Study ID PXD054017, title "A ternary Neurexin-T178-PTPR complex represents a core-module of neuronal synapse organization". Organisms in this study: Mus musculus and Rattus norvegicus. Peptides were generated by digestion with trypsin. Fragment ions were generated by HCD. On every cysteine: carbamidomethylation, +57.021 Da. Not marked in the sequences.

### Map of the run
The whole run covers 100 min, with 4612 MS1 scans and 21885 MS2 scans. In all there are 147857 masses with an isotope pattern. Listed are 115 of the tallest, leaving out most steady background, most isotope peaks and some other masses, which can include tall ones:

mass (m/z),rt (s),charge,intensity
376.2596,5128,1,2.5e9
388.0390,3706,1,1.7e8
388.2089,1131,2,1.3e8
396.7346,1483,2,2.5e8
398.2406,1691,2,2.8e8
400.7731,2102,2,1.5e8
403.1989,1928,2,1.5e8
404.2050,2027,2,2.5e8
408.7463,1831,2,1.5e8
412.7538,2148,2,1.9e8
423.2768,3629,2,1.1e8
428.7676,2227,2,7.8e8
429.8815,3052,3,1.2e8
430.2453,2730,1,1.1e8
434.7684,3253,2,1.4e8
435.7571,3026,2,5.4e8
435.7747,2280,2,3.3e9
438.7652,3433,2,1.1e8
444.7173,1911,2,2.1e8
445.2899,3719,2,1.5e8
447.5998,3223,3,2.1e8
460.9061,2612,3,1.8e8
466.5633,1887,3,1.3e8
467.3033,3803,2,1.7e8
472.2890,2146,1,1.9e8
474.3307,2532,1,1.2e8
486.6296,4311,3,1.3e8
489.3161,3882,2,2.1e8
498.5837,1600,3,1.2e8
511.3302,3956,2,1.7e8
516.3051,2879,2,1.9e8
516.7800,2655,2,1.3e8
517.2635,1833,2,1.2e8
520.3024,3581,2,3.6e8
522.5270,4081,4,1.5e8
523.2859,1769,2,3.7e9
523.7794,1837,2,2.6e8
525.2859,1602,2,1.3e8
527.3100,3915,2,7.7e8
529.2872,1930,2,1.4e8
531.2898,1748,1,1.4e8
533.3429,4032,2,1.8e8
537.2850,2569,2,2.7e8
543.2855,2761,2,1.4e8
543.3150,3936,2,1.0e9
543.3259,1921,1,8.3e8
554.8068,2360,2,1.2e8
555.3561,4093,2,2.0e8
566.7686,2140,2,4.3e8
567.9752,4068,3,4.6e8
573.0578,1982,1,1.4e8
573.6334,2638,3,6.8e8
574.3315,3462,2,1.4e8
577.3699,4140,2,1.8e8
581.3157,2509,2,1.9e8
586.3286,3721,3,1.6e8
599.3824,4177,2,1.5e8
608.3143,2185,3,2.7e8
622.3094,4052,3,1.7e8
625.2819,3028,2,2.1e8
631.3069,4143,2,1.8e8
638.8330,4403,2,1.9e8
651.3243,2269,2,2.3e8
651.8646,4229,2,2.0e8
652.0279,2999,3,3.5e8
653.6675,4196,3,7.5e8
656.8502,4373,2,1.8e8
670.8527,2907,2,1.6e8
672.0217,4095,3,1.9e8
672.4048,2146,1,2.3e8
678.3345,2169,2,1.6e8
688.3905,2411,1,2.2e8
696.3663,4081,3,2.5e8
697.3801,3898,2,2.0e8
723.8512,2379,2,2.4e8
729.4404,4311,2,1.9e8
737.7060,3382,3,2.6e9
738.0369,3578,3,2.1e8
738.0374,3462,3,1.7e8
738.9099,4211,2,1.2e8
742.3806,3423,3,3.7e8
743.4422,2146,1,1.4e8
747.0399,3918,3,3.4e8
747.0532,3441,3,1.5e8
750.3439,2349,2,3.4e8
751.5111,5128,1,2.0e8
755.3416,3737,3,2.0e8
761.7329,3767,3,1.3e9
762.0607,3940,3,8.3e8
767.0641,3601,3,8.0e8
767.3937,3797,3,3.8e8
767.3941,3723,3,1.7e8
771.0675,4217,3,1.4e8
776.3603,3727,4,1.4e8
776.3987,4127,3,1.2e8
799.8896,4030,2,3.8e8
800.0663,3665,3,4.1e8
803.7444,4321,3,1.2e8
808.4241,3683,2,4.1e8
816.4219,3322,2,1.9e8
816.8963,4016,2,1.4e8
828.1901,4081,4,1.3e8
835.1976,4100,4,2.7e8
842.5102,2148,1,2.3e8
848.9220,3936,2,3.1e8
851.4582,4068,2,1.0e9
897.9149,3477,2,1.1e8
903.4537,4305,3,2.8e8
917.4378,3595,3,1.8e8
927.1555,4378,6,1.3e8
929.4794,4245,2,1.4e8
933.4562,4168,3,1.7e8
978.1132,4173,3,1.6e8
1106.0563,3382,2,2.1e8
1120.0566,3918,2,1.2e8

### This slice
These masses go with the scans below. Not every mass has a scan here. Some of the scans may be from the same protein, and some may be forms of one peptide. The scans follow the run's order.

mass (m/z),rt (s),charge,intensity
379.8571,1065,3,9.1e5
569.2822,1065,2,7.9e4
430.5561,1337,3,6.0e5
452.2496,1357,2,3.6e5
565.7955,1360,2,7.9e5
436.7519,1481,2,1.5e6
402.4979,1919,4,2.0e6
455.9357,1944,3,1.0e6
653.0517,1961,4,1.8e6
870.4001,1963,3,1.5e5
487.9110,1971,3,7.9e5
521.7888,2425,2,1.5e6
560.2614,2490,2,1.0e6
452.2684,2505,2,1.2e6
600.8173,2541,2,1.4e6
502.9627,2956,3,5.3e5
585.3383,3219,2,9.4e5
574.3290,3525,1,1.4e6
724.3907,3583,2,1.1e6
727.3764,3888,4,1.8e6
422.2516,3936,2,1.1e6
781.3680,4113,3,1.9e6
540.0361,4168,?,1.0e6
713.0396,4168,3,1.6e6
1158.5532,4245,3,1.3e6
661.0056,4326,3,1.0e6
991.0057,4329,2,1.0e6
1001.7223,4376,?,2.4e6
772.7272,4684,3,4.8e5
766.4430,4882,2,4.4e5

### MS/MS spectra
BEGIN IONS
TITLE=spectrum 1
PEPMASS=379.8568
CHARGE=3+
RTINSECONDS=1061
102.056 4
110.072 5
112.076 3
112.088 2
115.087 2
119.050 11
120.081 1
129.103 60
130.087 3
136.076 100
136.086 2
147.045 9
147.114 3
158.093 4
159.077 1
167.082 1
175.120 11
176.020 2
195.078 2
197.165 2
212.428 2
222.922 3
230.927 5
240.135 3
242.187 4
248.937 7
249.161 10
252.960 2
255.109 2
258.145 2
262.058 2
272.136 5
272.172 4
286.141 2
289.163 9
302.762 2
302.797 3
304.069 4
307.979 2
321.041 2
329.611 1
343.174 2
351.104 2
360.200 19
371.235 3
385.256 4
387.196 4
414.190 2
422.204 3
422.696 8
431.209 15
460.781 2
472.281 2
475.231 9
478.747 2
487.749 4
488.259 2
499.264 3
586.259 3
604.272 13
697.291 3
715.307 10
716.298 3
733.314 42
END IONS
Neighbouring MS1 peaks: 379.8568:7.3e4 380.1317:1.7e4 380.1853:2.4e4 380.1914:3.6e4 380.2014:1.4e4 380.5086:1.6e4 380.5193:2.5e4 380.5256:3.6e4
What each peak is: 175.120 y1, 289.163 y2, 360.200 y3, 475.231 y4, 604.272 y5, 733.314 y6, 431.209 y7^2, 487.749 y8^2, 158.093 y1-NH3, 272.136 y2-NH3, 343.174 y3-NH3, 586.259 y5-H2O, 715.307 y6-H2O, 422.204 y7-H2O^2, 422.696 y7-NH3^2, 478.747 y8-H2O^2, 249.161 a2, 240.135 internal-KE-H2O, 242.187 internal-LK, 258.145 internal-KE, 102.056 E immonium, 112.088 R-NH3 immonium, 136.076 Y immonium
Leading candidate: YLKEEDANR - very strong

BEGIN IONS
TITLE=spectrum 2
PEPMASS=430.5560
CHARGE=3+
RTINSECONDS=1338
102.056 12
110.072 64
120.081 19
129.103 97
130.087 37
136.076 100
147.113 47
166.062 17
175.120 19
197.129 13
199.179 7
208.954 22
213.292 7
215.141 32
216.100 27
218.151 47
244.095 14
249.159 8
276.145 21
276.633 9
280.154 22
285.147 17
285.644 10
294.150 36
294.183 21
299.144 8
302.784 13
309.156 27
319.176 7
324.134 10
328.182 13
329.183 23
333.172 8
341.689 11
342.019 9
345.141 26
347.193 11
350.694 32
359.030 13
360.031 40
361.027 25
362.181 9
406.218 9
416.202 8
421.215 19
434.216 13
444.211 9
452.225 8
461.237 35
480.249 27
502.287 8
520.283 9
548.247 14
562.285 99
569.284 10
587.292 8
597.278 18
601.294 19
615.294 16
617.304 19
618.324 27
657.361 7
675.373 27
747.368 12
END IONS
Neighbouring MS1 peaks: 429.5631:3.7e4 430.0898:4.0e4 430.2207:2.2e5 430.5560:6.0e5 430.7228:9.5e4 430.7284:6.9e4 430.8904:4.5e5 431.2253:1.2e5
What each peak is: 147.113 y1, 218.151 y2, 347.193 y3, 461.237 y4, 562.285 y5, 675.373 y6, 166.062 b1, 452.225 b4, 615.294 b5, 129.103 y1-H2O, 130.087 y1-NH3, 329.183 y3-H2O, 444.211 y4-NH3, 657.361 y6-H2O, 276.145 b2-H2O, 333.172 b3-H2O, 434.216 b4-H2O, 597.278 b5-H2O, 299.144 b5-H2O^2, 587.292 a5, 197.129 internal-LT-H2O, 215.141 internal-LT, 216.100 internal-TN, 244.095 internal-NE, 345.141 internal-TNE, 102.056 E immonium, 110.072 H immonium, 136.076 Y immonium
Leading candidate: (fo)-HKGTYLTNEAK - strong

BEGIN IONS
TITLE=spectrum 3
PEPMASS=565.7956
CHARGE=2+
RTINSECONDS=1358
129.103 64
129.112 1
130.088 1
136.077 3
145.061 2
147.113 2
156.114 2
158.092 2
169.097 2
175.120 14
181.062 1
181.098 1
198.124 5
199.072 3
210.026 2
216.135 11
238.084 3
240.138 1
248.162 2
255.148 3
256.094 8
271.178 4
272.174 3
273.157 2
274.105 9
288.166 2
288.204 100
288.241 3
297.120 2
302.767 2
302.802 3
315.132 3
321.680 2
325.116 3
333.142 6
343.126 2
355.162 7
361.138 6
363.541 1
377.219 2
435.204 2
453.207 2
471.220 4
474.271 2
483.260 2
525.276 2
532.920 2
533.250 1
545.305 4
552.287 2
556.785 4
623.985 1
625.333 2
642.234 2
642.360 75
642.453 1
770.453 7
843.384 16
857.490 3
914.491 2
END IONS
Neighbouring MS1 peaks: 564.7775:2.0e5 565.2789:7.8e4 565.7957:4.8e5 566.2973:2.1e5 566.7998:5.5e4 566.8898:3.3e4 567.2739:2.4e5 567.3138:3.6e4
What each peak is: 175.120 y1, 288.204 y2, 474.271 y4, 545.305 y5, 273.157 y5^2, 642.360 y6, 321.680 y6^2, 770.453 y7, 857.490 y8, 274.105 b3, 361.138 b4, 843.384 b9, 158.092 y1-NH3, 271.178 y2-NH3, 625.333 y6-NH3, 377.219 y7-NH3^2, 199.072 b2-H2O, 256.094 b3-H2O, 343.126 b4-H2O, 471.220 b5-H2O, 333.142 a4, 556.785 prec-H2O^2, 145.061 internal-SG, 169.097 internal-PA, 198.124 internal-SK-H2O, 216.135 internal-SK, 355.162 internal-PAAD
Leading candidate: (fo)-TSGSKPAADIR - strong

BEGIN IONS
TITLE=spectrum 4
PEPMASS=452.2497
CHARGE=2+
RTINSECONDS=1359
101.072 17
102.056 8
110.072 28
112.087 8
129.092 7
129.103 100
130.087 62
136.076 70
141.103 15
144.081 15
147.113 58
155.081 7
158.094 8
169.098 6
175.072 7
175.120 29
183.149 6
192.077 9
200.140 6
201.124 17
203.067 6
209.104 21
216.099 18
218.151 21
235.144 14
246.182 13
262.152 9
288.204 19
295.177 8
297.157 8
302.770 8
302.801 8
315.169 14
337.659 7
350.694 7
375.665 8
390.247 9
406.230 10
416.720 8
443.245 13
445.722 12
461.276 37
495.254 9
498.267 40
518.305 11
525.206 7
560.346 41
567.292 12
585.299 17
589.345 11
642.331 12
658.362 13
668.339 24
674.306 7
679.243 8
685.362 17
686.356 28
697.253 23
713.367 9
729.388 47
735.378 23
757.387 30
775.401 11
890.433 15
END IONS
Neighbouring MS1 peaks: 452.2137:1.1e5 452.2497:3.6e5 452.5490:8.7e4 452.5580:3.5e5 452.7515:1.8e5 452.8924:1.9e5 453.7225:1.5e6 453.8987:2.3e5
What each peak is: 147.113 y1, 218.151 y2, 406.230 y4, 498.267 b4, 585.299 b5, 686.356 b6, 757.387 b7, 129.103 y1-H2O, 130.087 y1-NH3, 200.140 y2-H2O, 201.124 y2-NH3, 567.292 b5-H2O, 668.339 b6-H2O, 729.388 a7, 443.245 prec-H2O^2, 112.087 R-NH3 immonium
Leading candidate: (fo)-VRVDSTAK - moderate

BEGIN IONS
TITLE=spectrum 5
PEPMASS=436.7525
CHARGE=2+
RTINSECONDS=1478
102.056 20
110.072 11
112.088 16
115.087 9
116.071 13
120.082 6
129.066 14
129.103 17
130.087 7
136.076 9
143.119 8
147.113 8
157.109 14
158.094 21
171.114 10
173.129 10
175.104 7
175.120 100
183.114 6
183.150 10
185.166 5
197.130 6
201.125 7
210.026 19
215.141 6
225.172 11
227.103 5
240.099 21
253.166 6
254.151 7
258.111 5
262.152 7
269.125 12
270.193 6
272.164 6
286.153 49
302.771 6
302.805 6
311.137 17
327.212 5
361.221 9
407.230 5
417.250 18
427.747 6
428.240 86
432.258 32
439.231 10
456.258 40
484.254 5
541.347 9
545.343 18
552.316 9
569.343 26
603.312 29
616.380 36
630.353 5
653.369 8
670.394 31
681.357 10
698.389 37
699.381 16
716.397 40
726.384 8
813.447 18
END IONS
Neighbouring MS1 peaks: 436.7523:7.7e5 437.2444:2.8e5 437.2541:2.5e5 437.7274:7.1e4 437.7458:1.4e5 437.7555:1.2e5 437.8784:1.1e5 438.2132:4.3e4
What each peak is: 175.120 y1, 417.250 y3, 603.312 y5, 716.397 y6, 270.193 b2, 327.212 b3, 456.258 b4, 569.343 b5, 698.389 b6, 157.109 y1-H2O, 158.094 y1-NH3, 286.153 y2-H2O, 253.166 b2-NH3, 439.231 b4-NH3, 552.316 b5-NH3, 681.357 b6-NH3, 541.347 a5, 670.394 a6, 427.747 prec-H2O^2, 428.240 prec-NH3^2, 143.119 internal-LG-CO, 171.114 internal-LG, 102.056 E immonium, 112.088 R-NH3 immonium
Leading candidate: RLGELER - strong
Further peaks fit a co-eluting peptide: EQALAVSR, 2+, precursor 437.24. Ions: 258.111 b2, 262.152 y2, 361.221 y3, 432.258 y4, 545.343 y5, 616.380 y6

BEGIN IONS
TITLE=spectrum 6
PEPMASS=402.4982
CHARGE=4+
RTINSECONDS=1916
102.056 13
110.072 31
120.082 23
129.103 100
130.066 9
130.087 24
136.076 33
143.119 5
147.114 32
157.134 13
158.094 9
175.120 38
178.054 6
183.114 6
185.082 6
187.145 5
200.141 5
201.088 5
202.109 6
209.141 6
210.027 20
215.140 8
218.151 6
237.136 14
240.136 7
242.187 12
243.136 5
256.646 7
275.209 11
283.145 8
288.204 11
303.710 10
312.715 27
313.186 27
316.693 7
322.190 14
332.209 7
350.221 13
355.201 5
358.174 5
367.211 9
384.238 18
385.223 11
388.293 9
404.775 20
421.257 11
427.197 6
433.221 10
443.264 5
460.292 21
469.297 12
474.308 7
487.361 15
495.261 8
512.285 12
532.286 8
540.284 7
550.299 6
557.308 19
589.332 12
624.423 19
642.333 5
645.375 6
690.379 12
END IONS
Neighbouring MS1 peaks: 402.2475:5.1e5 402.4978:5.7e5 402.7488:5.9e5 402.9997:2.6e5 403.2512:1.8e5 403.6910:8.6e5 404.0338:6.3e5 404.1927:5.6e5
What each peak is: 147.114 y1, 275.209 y2, 388.293 y3, 487.361 y4, 624.423 y5, 312.715 y5^2, 404.775 y7^2, 469.297 y8^2, 242.187 b2, 443.264 b5, 557.308 b6, 129.103 y1-H2O, 130.087 y1-NH3, 460.292 y8-H2O^2, 540.284 b6-NH3, 322.190 internal-AIH, 350.221 internal-IHV, 421.257 internal-AIHV, 102.056 E immonium, 110.072 H immonium
Leading candidate: LKGSGNLEAIHVIKK - very strong

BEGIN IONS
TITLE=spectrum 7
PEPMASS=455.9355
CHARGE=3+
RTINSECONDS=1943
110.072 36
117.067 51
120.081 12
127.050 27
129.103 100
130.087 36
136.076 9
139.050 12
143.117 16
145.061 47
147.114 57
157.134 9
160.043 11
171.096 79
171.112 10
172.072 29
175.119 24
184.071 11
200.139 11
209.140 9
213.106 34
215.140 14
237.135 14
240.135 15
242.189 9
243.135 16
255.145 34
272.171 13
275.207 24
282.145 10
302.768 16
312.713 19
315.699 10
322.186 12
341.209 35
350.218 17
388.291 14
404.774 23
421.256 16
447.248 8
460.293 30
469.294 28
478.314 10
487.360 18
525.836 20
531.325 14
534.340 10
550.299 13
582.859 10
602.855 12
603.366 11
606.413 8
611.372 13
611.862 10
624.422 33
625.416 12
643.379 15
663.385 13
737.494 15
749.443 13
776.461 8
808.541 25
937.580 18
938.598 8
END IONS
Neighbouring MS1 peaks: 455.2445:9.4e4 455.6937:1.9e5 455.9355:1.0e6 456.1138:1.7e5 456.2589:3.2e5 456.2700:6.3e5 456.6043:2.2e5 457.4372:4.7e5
Against scan 6, the neutral mass is about 241.18 Da lighter. The peaks in common include that scan's y1, y2, y3, y4, y5, y5^2, y7^2 and y8^2.
What each peak is: 147.114 y1, 275.207 y2, 388.291 y3, 487.360 y4, 624.422 y5, 312.713 y5^2, 808.541 y7, 404.774 y7^2, 937.580 y8, 469.294 y8^2, 525.836 y9^2, 582.859 y10^2, 611.372 y11^2, 145.061 b2, 129.103 y1-H2O, 130.087 y1-NH3, 460.293 y8-H2O^2, 602.855 y11-NH3^2, 127.050 b2-H2O, 184.071 b3-H2O, 117.067 a2, 172.072 internal-GN, 209.140 internal-HV-CO, 215.140 internal-LE-CO, 237.135 internal-HV, 243.135 internal-LE, 322.186 internal-AIH, 350.218 internal-IHV, 421.256 internal-AIHV, 478.314 internal-HVIK, 110.072 H immonium
Leading candidate: GSGNLEAIHVIKK - very strong

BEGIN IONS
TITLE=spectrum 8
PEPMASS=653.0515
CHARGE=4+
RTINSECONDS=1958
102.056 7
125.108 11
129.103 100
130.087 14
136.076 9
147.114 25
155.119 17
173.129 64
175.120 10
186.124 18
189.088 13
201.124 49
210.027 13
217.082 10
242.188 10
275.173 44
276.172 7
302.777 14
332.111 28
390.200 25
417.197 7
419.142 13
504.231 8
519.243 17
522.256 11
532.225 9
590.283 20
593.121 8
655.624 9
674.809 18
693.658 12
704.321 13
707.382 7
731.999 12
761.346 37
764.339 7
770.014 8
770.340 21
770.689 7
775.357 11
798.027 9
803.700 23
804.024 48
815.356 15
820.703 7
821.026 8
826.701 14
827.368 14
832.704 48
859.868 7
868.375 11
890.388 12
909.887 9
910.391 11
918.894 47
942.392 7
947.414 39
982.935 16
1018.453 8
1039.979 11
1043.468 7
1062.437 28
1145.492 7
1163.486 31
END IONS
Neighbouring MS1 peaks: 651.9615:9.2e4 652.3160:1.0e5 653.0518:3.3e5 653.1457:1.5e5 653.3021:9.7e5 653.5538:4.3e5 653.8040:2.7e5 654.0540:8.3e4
What each peak is: 147.114 y1, 275.173 y3, 390.200 y4, 519.243 y5, 590.283 y6, 704.321 y7, 761.346 y8, 890.388 y9, 947.414 y10, 1062.437 y11, 1163.486 y12, 674.809 y14^2, 868.375 y17^2, 918.894 y18^2, 982.935 y19^2, 655.624 y19^3, 770.014 y22^3, 803.700 y23^3, 832.704 y24^3, 201.124 b2, 417.197 b4, 532.225 b5, 798.027 b23^3, 129.103 y1-H2O, 130.087 y1-NH3, 1145.492 y12-H2O, 859.868 y17-NH3^2, 909.887 y18-H2O^2, 910.391 y18-NH3^2, 173.129 a2, 504.231 a5, 186.124 internal-GK, 189.088 internal-ST, 217.082 internal-TD, 242.188 internal-LK, 332.111 internal-TDD, 419.142 internal-STDD, 102.056 E immonium
Leading candidate: LSTDDLKTEEEGKTDGEGNAEDGAK - very strong

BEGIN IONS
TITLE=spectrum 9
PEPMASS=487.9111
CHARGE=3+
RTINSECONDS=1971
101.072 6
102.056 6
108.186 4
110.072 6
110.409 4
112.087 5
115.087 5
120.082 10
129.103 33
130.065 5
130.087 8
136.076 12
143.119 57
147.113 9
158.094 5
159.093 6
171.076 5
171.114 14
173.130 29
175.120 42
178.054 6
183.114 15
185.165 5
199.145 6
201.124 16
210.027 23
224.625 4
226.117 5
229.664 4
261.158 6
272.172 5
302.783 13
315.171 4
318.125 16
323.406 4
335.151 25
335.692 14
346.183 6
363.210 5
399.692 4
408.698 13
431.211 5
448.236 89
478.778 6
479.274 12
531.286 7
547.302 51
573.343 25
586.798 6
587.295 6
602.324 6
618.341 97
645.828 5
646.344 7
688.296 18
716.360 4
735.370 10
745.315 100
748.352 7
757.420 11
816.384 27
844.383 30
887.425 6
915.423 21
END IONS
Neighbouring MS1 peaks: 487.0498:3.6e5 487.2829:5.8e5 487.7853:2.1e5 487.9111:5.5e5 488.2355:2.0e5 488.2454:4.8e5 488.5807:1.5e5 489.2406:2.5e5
What each peak is: 175.120 y1, 335.151 y2, 448.236 y3, 547.302 y4, 618.341 y5, 688.296 b6, 745.315 b7, 844.383 b8, 915.423 b9, 158.094 y1-NH3, 318.125 y2-NH3, 431.211 y3-NH3, 816.384 a8, 887.425 a9, 143.119 internal-VA-CO, 171.114 internal-VA, 112.087 R-NH3 immonium
Leading candidate: VDRSDDGVAVICR - very strong

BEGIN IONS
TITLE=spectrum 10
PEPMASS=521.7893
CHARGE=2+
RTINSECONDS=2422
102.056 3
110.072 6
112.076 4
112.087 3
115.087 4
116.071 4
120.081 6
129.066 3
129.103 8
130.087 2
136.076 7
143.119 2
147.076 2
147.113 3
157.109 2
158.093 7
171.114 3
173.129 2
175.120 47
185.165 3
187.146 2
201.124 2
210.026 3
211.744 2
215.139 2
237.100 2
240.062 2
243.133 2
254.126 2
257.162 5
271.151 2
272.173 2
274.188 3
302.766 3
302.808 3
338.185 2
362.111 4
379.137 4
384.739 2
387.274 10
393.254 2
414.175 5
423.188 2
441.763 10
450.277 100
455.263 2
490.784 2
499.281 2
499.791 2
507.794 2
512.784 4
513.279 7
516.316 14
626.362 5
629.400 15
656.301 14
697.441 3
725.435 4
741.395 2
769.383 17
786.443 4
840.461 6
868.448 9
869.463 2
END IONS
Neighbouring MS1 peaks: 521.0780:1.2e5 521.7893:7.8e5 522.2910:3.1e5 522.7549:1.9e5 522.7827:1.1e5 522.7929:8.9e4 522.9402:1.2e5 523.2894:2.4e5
What each peak is: 175.120 y1, 274.188 y2, 387.274 y3, 516.316 y4, 629.400 y5, 393.254 y6^2, 450.277 y7^2, 414.175 b3, 656.301 b5, 769.383 b6, 868.448 b7, 157.109 y1-H2O, 158.093 y1-NH3, 257.162 y2-NH3, 384.739 y6-NH3^2, 441.763 y7-NH3^2, 240.062 b2-H2O, 741.395 a6, 840.461 a7, 512.784 prec-H2O^2, 513.279 prec-NH3^2, 215.139 internal-IE-CO, 243.133 internal-IE, 271.151 internal-NR, 102.056 E immonium, 112.087 R-NH3 immonium
Leading candidate: (fo)-DNRIELVR - strong

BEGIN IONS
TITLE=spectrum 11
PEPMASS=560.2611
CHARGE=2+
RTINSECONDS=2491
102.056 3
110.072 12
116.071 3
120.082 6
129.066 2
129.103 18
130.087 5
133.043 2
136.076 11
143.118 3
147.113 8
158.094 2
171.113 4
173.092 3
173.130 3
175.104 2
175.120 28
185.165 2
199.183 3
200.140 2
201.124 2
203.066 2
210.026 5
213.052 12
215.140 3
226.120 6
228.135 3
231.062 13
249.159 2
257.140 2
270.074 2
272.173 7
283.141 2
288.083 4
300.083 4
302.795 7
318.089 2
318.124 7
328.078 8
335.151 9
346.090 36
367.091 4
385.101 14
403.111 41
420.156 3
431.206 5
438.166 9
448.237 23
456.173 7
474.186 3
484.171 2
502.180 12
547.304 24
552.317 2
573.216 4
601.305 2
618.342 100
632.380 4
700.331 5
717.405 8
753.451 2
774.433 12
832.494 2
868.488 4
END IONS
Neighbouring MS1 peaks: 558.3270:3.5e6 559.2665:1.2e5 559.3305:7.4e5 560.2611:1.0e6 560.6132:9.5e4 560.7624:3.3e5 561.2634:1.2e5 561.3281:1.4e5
Against scan 9, the neutral mass is about 342.20 Da lighter. Shared peaks include scan 9's y1, y2, y3, y4 and y5. Moved by the same mass: scan 9's b6 to 346.090 (b3 here), b7 to 403.111 (b4 here), b8 to 502.180 (b5 here), b9 to 573.216 (b6 here).
What each peak is: 175.120 y1, 335.151 y2, 448.237 y3, 547.304 y4, 618.342 y5, 717.405 y6, 774.433 y7, 231.062 b2, 346.090 b3, 403.111 b4, 502.180 b5, 573.216 b6, 158.094 y1-NH3, 318.124 y2-NH3, 431.206 y3-NH3, 213.052 b2-H2O, 328.078 b3-H2O, 385.101 b4-H2O, 484.171 b5-H2O, 203.066 a2, 474.186 a5, 143.118 internal-VA-CO, 171.113 internal-VA, 228.135 internal-GVA, 288.083 internal-DDG, 133.043 C(cam) immonium
Leading candidate: (fo)-SDDGVAVICR - strong

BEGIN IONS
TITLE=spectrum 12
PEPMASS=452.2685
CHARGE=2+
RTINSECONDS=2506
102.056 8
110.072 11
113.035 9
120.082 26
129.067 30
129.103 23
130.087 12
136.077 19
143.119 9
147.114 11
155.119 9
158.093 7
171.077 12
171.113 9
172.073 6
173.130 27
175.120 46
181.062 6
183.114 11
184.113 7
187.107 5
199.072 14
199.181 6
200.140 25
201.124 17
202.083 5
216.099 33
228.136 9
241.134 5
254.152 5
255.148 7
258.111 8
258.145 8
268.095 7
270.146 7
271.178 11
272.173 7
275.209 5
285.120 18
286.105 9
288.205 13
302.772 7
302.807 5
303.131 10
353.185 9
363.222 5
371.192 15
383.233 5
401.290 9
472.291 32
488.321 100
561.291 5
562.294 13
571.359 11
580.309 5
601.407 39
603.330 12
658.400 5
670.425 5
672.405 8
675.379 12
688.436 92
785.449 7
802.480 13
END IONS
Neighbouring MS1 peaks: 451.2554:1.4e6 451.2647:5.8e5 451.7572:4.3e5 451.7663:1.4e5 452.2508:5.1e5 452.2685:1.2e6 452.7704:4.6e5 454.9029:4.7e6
What each peak is: 175.120 y1, 288.205 y2, 401.290 y3, 488.321 y4, 601.407 y5, 688.436 y6, 802.480 y7, 216.099 b2, 303.131 b3, 158.093 y1-NH3, 271.178 y2-NH3, 670.425 y6-H2O, 785.449 y7-NH3, 199.072 b2-NH3, 285.120 b3-H2O, 286.105 b3-NH3, 173.130 internal-SL-CO, 183.114 internal-SL-H2O, 201.124 internal-SL, 202.083 internal-NS
Leading candidate: TNSLSLIR - very strong

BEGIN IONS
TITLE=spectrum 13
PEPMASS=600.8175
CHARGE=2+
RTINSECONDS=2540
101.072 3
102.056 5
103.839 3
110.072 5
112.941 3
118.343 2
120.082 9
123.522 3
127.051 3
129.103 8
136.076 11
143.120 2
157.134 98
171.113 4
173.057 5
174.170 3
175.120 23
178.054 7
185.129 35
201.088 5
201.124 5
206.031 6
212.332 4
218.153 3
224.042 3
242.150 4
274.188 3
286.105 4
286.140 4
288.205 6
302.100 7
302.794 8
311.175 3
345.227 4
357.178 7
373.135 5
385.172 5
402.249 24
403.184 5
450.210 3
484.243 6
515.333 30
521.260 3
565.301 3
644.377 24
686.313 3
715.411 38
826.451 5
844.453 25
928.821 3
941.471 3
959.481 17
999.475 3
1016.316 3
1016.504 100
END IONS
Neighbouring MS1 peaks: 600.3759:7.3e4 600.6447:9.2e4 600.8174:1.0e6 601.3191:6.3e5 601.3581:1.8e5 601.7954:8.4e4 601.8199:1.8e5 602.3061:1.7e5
What each peak is: 175.120 y1, 274.188 y2, 345.227 y3, 402.249 y4, 515.333 y5, 644.377 y6, 715.411 y7, 844.453 y8, 959.481 y9, 1016.504 y10, 565.301 y11^2, 185.129 b2, 242.150 b3, 357.178 b4, 686.313 b7, 826.451 y8-H2O, 941.471 y9-H2O, 999.475 y10-NH3, 157.134 a2, 143.120 internal-LG-CO, 171.113 internal-LG, 173.057 internal-GD, 201.088 internal-EA, 286.140 internal-LGD, 302.100 internal-GDE, 373.135 internal-GDEA, 102.056 E immonium
Leading candidate: ALGDEAELGAVR - very strong

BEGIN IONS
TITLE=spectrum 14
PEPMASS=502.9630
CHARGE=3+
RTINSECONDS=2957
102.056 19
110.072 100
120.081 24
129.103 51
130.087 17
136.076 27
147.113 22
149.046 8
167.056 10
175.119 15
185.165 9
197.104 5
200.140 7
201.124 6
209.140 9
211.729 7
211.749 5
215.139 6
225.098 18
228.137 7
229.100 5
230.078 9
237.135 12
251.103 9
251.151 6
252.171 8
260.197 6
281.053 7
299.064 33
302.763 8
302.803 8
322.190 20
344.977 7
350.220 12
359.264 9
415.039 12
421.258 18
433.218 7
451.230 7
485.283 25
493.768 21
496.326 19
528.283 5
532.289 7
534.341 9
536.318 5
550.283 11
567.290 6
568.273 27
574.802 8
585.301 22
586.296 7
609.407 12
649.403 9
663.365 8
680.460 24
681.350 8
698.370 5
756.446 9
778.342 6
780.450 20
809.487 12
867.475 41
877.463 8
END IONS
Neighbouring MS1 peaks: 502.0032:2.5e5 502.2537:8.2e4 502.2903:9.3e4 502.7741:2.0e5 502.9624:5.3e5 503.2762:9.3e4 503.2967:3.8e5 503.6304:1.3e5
What each peak is: 147.113 y1, 260.197 y2, 359.264 y3, 496.326 y4, 609.407 y5, 809.487 y7, 585.301 b6, 698.370 b7, 574.802 b11^2, 129.103 y1-H2O, 130.087 y1-NH3, 252.171 b2-H2O, 567.290 b6-H2O, 568.273 b6-NH3, 681.350 b7-NH3, 350.220 internal-IHV, 421.258 internal-AIHV, 451.230 internal-EAIH, 102.056 E immonium, 110.072 H immonium
Leading candidate: (fo)-LKGSGNLEAIHVIK - strong

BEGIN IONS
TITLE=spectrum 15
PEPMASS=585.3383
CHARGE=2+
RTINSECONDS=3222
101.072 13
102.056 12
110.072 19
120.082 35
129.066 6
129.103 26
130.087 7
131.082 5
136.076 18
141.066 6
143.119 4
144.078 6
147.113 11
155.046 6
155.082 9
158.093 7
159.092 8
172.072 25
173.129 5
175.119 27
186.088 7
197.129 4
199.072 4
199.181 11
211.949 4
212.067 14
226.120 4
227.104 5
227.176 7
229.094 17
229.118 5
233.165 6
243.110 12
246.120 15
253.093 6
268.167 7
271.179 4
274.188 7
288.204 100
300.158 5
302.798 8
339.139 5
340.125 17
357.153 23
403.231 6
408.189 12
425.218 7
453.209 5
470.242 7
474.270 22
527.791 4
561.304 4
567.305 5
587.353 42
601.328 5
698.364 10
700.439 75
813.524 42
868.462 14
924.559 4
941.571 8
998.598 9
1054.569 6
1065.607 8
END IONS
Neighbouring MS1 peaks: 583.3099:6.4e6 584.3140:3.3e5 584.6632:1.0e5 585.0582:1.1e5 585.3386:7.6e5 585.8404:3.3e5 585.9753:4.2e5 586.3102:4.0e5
What each peak is: 175.119 y1, 288.204 y2, 403.231 y3, 474.270 y4, 587.353 y5, 700.439 y6, 813.524 y7, 998.598 y9, 172.072 b2, 229.094 b3, 357.153 b4, 470.242 b5, 158.093 y1-NH3, 271.179 y2-NH3, 924.559 y8-NH3, 155.046 b2-NH3, 212.067 b3-NH3, 339.139 b4-H2O, 340.125 b4-NH3, 453.209 b5-NH3, 144.078 a2, 186.088 internal-GQ, 199.181 internal-IL-CO, 227.176 internal-IL, 229.118 internal-DL, 243.110 internal-GGQ, 300.158 internal-IAD, 101.072 Q immonium
Leading candidate: NGGQILIADLR - very strong

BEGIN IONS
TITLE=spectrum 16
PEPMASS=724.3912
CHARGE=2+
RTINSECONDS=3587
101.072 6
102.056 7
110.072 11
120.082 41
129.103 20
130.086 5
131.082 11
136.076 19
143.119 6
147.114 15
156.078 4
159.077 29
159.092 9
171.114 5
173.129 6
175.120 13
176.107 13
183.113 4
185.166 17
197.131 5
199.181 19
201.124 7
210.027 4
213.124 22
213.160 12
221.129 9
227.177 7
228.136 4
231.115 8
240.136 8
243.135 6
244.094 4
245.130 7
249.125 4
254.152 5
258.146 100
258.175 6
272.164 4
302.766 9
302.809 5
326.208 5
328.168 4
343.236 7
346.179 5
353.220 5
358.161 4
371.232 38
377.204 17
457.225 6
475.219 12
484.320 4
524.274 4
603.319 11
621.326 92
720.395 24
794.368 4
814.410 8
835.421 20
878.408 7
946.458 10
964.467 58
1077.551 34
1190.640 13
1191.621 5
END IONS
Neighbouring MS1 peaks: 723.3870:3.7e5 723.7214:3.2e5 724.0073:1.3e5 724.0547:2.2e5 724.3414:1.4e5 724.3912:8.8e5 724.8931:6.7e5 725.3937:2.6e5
What each peak is: 147.114 y1, 377.204 y3, 524.274 y4, 621.326 y5, 720.395 y6, 835.421 y7, 964.467 y8, 1077.551 y9, 1190.640 y10, 159.077 b2, 258.146 b3, 371.232 b4, 484.320 b5, 129.103 y1-H2O, 130.086 y1-NH3, 603.319 y5-H2O, 946.458 y8-H2O, 240.136 b3-H2O, 353.220 b4-H2O, 131.082 a2, 343.236 a4, 143.119 internal-AV-CO, 171.114 internal-AV, 185.166 internal-VL-CO, 197.131 internal-VP, 199.181 internal-LI-CO, 213.160 internal-VL, 221.129 internal-FT-CO, 227.177 internal-LI, 231.115 internal-FT-H2O, 243.135 internal-IE, 245.130 internal-PF, 249.125 internal-FT, 328.168 internal-PFT-H2O, 346.179 internal-PFT, 358.161 internal-IED, 475.219 internal-PFTE, 102.056 E immonium, 120.082 F immonium
Leading candidate: SAVLIEDVPFTEK - very strong

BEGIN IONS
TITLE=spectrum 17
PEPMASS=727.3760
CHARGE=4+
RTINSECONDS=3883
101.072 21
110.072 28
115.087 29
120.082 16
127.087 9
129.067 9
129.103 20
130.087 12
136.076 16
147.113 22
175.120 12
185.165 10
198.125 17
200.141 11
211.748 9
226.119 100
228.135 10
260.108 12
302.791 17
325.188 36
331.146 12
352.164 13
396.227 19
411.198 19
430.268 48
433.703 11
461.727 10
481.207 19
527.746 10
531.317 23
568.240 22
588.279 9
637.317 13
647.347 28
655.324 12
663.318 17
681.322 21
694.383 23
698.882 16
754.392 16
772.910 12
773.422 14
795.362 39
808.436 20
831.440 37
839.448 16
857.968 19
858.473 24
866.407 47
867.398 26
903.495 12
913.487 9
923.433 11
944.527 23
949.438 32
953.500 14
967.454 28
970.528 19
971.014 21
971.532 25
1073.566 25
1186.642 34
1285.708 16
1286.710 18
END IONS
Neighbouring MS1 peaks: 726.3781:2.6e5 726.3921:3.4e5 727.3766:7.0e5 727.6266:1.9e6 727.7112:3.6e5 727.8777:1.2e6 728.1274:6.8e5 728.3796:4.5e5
What each peak is: 147.113 y1, 430.268 y4, 531.317 y5, 694.383 y6, 831.440 y7, 944.527 y8, 1073.566 y9, 1186.642 y10, 396.227 y10^3, 1285.708 y11, 772.910 y13^2, 808.436 y14^2, 857.968 y15^2, 970.528 y17^2, 647.347 y17^3, 352.164 b3, 481.207 b4, 568.240 b5, 681.322 b6, 795.362 b7, 866.407 b8, 433.703 b8^2, 967.454 b9, 129.103 y1-H2O, 130.087 y1-NH3, 698.882 y12-NH3^2, 913.487 y16-NH3^2, 663.318 b6-H2O, 949.438 b9-H2O, 588.279 b11-NH3^2, 637.317 b12-H2O^2, 198.125 internal-PQ-CO, 200.141 internal-LN-CO, 226.119 internal-PQ, 228.135 internal-LN, 260.108 internal-MQ, 325.188 internal-PQV, 331.146 internal-AMQ, 655.324 internal-PQVAMQ, 101.072 Q immonium, 110.072 H immonium, 136.076 Y immonium, 858.473 y15^2+i, 1286.710 y11+i
Leading candidate: VDHESLNATPQVAMQVLEIHYTPSVK - very strong

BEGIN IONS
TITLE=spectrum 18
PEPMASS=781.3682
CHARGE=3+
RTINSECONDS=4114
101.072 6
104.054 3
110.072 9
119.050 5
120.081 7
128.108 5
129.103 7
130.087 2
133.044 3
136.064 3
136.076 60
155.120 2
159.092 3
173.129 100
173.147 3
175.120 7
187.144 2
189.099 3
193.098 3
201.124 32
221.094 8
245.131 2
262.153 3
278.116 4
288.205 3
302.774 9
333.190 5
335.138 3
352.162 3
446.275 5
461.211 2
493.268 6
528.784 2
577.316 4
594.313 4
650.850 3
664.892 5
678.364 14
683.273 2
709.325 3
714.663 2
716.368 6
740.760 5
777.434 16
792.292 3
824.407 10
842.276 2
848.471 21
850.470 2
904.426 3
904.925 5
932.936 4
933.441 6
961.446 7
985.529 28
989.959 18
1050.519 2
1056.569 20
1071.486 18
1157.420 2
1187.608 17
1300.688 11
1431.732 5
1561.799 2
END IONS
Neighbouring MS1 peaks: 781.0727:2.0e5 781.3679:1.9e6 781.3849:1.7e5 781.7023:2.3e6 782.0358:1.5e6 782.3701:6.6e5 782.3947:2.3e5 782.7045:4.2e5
What each peak is: 175.120 y1, 262.153 y2, 333.190 y3, 446.275 y4, 577.316 y5, 678.364 y6, 777.434 y7, 848.471 y8, 985.529 y9, 493.268 y9^2, 1056.569 y10, 528.784 y10^2, 1187.608 y11, 594.313 y11^2, 1300.688 y12, 650.850 y12^2, 1431.732 y13, 716.368 y13^2, 824.407 y15^2, 904.426 y16^2, 932.936 y17^2, 961.446 y18^2, 989.959 y19^2, 1071.486 y20^2, 714.663 y20^3, 201.124 b2, 173.129 a2, 193.098 internal-YG-CO, 221.094 internal-YG, 245.131 internal-ML, 278.116 internal-YGG, 335.138 internal-YGGG, 461.211 internal-SEML, 104.054 M immonium, 110.072 H immonium, 133.044 C(cam) immonium, 136.076 Y immonium, 904.925 y16^2+i, 933.441 y17^2+i
Leading candidate: TVYGGGCSEMLMAHAVTMLASR - very strong

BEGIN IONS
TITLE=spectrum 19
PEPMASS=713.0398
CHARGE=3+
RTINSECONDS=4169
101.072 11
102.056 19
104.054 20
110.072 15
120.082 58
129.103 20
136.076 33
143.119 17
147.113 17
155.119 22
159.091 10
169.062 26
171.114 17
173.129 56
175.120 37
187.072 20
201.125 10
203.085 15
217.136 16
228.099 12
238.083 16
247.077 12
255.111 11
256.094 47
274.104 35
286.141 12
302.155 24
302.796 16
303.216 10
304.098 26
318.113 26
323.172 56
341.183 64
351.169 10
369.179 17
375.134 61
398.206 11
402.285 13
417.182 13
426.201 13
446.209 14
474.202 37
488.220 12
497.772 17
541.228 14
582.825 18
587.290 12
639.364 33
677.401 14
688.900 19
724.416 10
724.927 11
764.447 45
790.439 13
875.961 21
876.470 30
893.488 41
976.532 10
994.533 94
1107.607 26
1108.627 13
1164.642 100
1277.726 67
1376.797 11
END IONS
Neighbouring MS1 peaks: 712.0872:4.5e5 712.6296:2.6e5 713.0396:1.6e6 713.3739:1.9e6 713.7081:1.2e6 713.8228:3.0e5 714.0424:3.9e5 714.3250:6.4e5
What each peak is: 175.120 y1, 303.216 y2, 402.285 y3, 764.447 y6, 893.488 y7, 994.533 y8, 497.772 y8^2, 1107.607 y9, 1164.642 y10, 582.825 y10^2, 1277.726 y11, 639.364 y11^2, 1376.797 y12, 688.900 y12^2, 724.416 y13^2, 875.961 y16^2, 187.072 b2, 274.104 b3, 876.470 y7-NH3, 976.532 y8-H2O, 169.062 b2-H2O, 256.094 b3-H2O, 369.179 b4-H2O, 426.201 b5-H2O, 541.228 b6-H2O, 102.056 a1, 143.119 internal-IG-CO, 171.114 internal-IG, 173.129 internal-SI-CO, 201.125 internal-SI, 203.085 internal-MA, 247.077 internal-DM, 286.141 internal-IGD, 302.155 internal-MAV, 304.098 internal-GDM, 318.113 internal-DMA, 375.134 internal-GDMA, 417.182 internal-IGDM, 101.072 Q immonium, 104.054 M immonium, 120.082 F immonium
Leading candidate: EGSIGDMAVLGITESFQVKR - very strong

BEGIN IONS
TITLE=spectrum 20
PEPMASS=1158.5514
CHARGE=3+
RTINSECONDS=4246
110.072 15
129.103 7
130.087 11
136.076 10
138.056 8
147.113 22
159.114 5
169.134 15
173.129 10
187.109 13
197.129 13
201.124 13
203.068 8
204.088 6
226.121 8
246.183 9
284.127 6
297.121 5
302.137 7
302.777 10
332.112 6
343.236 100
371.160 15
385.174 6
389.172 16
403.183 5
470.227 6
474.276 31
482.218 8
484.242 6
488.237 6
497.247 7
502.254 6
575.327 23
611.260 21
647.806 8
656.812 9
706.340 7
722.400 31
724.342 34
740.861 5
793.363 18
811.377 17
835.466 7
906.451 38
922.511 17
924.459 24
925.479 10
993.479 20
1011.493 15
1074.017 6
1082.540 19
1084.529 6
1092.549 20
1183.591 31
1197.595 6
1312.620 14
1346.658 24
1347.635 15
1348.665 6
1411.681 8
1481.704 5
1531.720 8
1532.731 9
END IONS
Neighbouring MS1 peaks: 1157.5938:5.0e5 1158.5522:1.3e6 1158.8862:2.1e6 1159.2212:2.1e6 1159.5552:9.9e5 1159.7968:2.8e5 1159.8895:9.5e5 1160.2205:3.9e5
What each peak is: 147.113 y1, 246.183 y2, 343.236 y3, 474.276 y4, 575.327 y5, 722.400 y6, 922.511 y8, 1082.540 y9, 1183.591 y10, 1346.658 y11, 1531.720 y13, 482.218 b4, 611.260 b5, 724.342 b6, 811.377 b7, 924.459 b8, 1011.493 b9, 1197.595 b11, 1312.620 b12, 656.812 b12^2, 1411.681 b13, 129.103 y1-H2O, 130.087 y1-NH3, 793.363 b7-H2O, 906.451 b8-H2O, 993.479 b9-H2O, 497.247 b9-H2O^2, 1092.549 b10-H2O, 647.806 b12-H2O^2, 740.861 b14-H2O^2, 159.114 internal-SV-CO, 169.134 internal-PV-CO, 173.129 internal-LS-CO, 187.109 internal-SV, 197.129 internal-PV, 201.124 internal-LS, 203.068 internal-SD, 284.127 internal-VSD-H2O, 302.137 internal-VSD, 332.112 internal-SDE, 403.183 internal-SLSD, 110.072 H immonium, 136.076 Y immonium, 1532.731 y13+i
Leading candidate: ASWHELSISVSDVSLSDEGQYTCSLFTMPVK - very strong

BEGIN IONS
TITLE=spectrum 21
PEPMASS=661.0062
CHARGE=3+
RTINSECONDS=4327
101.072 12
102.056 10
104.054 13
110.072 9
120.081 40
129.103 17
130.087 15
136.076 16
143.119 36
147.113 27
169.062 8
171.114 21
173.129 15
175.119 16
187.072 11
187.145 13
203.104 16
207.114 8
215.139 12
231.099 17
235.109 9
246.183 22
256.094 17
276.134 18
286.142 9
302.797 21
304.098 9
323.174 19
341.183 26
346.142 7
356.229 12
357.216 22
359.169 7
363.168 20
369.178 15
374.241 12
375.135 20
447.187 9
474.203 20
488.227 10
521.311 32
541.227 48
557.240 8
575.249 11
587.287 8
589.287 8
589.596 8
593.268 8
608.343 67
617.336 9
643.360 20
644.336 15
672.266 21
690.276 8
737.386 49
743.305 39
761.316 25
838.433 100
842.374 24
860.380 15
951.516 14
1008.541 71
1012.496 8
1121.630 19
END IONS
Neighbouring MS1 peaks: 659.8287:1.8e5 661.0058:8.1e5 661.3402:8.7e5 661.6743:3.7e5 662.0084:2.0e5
Against scan 19, this peptide measures about 156.10 Da lighter. Recurring here: that scan's b2. Shifted by that mass: that scan's y2 to 147.113 (y1 here), y3 to 246.183 (y2 here), y6 to 608.343 (y5 here), y7 to 737.386 (y6 here), y8 to 838.433 (y7 here).
What each peak is: 147.113 y1, 246.183 y2, 374.241 y3, 521.311 y4, 608.343 y5, 737.386 y6, 838.433 y7, 951.516 y8, 1008.541 y9, 1121.630 y10, 187.072 b2, 690.276 b7, 761.316 b8, 860.380 b9, 129.103 y1-H2O, 130.087 y1-NH3, 356.229 y3-H2O, 357.216 y3-NH3, 169.062 b2-H2O, 256.094 b3-H2O, 369.178 b4-H2O, 541.227 b6-H2O, 672.266 b7-H2O, 743.305 b8-H2O, 842.374 b9-H2O, 102.056 a1, 143.119 internal-IG-CO, 171.114 internal-IG, 187.145 internal-IT-CO, 203.104 internal-TE-CO, 207.114 internal-SF-CO, 215.139 internal-IT, 231.099 internal-TE, 235.109 internal-SF, 276.134 internal-FQ, 286.142 internal-IGD, 304.098 internal-GDM, 363.168 internal-SFQ, 375.135 internal-GDMA, 101.072 Q immonium, 104.054 M immonium, 120.081 F immonium
Leading candidate: EGSIGDMAVLGITESFQVK - very strong

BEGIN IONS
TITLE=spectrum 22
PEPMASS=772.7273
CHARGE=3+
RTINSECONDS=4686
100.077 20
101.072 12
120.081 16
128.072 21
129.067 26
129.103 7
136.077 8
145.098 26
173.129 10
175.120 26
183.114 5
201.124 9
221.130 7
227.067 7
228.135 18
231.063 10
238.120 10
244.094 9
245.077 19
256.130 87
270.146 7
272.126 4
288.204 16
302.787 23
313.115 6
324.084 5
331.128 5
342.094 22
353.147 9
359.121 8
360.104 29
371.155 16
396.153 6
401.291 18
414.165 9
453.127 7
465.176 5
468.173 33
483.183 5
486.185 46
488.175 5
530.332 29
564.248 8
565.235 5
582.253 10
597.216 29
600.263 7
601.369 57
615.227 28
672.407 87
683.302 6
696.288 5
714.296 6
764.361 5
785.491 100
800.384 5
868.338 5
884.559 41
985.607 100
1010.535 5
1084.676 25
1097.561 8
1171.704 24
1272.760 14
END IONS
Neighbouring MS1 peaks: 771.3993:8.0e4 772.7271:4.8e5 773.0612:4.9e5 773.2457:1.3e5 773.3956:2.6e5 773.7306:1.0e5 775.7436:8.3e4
What each peak is: 175.120 y1, 288.204 y2, 401.291 y3, 530.332 y4, 601.369 y5, 672.407 y6, 785.491 y7, 884.559 y8, 985.607 y9, 1084.676 y10, 1171.704 y11, 1272.760 y12, 128.072 b1, 256.130 b2, 371.155 b3, 486.185 b4, 615.227 b5, 714.296 b6, 238.120 b2-H2O, 353.147 b3-H2O, 468.173 b4-H2O, 597.216 b5-H2O, 696.288 b6-H2O, 868.338 b8-H2O, 100.077 a1, 228.135 a2, 173.129 internal-VT-CO, 183.114 internal-VT-H2O, 201.124 internal-VT, 227.067 internal-DE-H2O, 231.063 internal-DD, 244.094 internal-QD, 245.077 internal-DE, 272.126 internal-VGD, 331.128 internal-GDGT, 342.094 internal-DDE-H2O, 359.121 internal-QDD, 360.104 internal-DDE, 101.072 Q immonium
Leading candidate: (fo)-VQDDEVGDGTTSVTVLAAELLR - moderate

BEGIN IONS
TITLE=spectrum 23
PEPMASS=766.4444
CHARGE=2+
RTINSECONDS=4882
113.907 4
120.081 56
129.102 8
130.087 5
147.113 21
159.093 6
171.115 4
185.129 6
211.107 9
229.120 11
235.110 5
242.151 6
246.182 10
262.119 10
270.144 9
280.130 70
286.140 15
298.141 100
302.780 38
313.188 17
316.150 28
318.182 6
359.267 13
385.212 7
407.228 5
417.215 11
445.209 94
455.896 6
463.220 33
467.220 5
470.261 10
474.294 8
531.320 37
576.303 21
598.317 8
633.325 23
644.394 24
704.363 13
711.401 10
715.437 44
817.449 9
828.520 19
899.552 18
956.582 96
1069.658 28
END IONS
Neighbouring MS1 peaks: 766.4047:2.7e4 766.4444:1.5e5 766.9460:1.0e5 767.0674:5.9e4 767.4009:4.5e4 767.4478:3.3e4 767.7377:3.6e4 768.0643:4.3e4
What each peak is: 147.113 y1, 246.182 y2, 359.267 y3, 474.294 y4, 531.320 y5, 644.394 y6, 715.437 y7, 828.520 y8, 899.552 y9, 956.582 y10, 1069.658 y11, 229.120 b2, 316.150 b3, 463.220 b4, 576.303 b5, 633.325 b6, 704.363 b7, 817.449 b8, 129.102 y1-H2O, 130.087 y1-NH3, 211.107 b2-H2O, 298.141 b3-H2O, 445.209 b4-H2O, 171.115 internal-IG, 185.129 internal-AI, 235.110 internal-SF, 242.151 internal-IGA, 286.140 internal-IGD, 313.188 internal-GAIA, 318.182 internal-FIG, 385.212 internal-GDLV, 120.081 F immonium
Leading candidate: (fo)-LSSFIGAIAIGDLVK - strong

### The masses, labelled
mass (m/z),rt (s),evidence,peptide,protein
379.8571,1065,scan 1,YLKEEDANR,Cadm2
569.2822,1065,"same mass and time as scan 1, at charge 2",YLKEEDANR,Cadm2
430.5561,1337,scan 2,(fo)-HKGTYLTNEAK,Cadm2
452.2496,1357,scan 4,(fo)-VRVDSTAK (uncertain),"Cct2, if the peptide is right"
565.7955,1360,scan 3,(fo)-TSGSKPAADIR,Cadm2
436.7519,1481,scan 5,RLGELER,Nptx2 (or a close relative)
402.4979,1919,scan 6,LKGSGNLEAIHVIKK,Cct2
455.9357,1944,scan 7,GSGNLEAIHVIKK,Cct2
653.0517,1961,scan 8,LSTDDLKTEEEGKTDGEGNAEDGAK,Scn2b
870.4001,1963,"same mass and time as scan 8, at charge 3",LSTDDLKTEEEGKTDGEGNAEDGAK,Scn2b
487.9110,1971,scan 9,VDRSDDGVAVICR,Cadm2
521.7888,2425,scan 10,(fo)-DNRIELVR,Cadm2
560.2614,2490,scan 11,(fo)-SDDGVAVICR,Cadm2
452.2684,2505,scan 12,TNSLSLIR,Hycc2
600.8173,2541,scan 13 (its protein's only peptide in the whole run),ALGDEAELGAVR,Mrgpre (rests on one peptide)
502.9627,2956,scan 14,(fo)-LKGSGNLEAIHVIK,Cct2
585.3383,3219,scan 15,NGGQILIADLR,Sec13
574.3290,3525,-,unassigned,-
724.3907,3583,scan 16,SAVLIEDVPFTEK,Rnasek
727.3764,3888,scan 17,VDHESLNATPQVAMQVLEIHYTPSVK,Cadm2
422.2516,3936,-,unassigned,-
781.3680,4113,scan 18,TVYGGGCSEMLMAHAVTMLASR,Cct2
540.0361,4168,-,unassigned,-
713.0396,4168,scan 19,EGSIGDMAVLGITESFQVKR,Cct2
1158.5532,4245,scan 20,ASWHELSISVSDVSLSDEGQYTCSLFTMPVK,Cadm2
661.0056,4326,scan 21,EGSIGDMAVLGITESFQVK,Cct2
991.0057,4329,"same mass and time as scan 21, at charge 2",EGSIGDMAVLGITESFQVK,Cct2
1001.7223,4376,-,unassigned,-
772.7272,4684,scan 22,(fo)-VQDDEVGDGTTSVTVLAAELLR (uncertain),"Cct2, if the peptide is right"
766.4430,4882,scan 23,(fo)-LSSFIGAIAIGDLVK,Cct2

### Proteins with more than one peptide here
- Scans 1, 2, 3, 9, 10, 11, 17 and 20: 8 peptides of Cell adhesion molecule 2 (Cadm2, Q8BLQ9, Mus musculus). These scans cover residues 74-112, 148-158, 171-179, 192-230 and 395-405 of its 435 residues.
- Scans 6, 7, 14, 18, 19, 21 and 23: 7 peptides of T-complex protein 1 subunit beta (Cct2, Q5XIM9, Rattus norvegicus). These scans cover residues 26-40, 190-204, 406-427 and 482-501 of its 535 residues. Scans 4 and 22 may belong here too.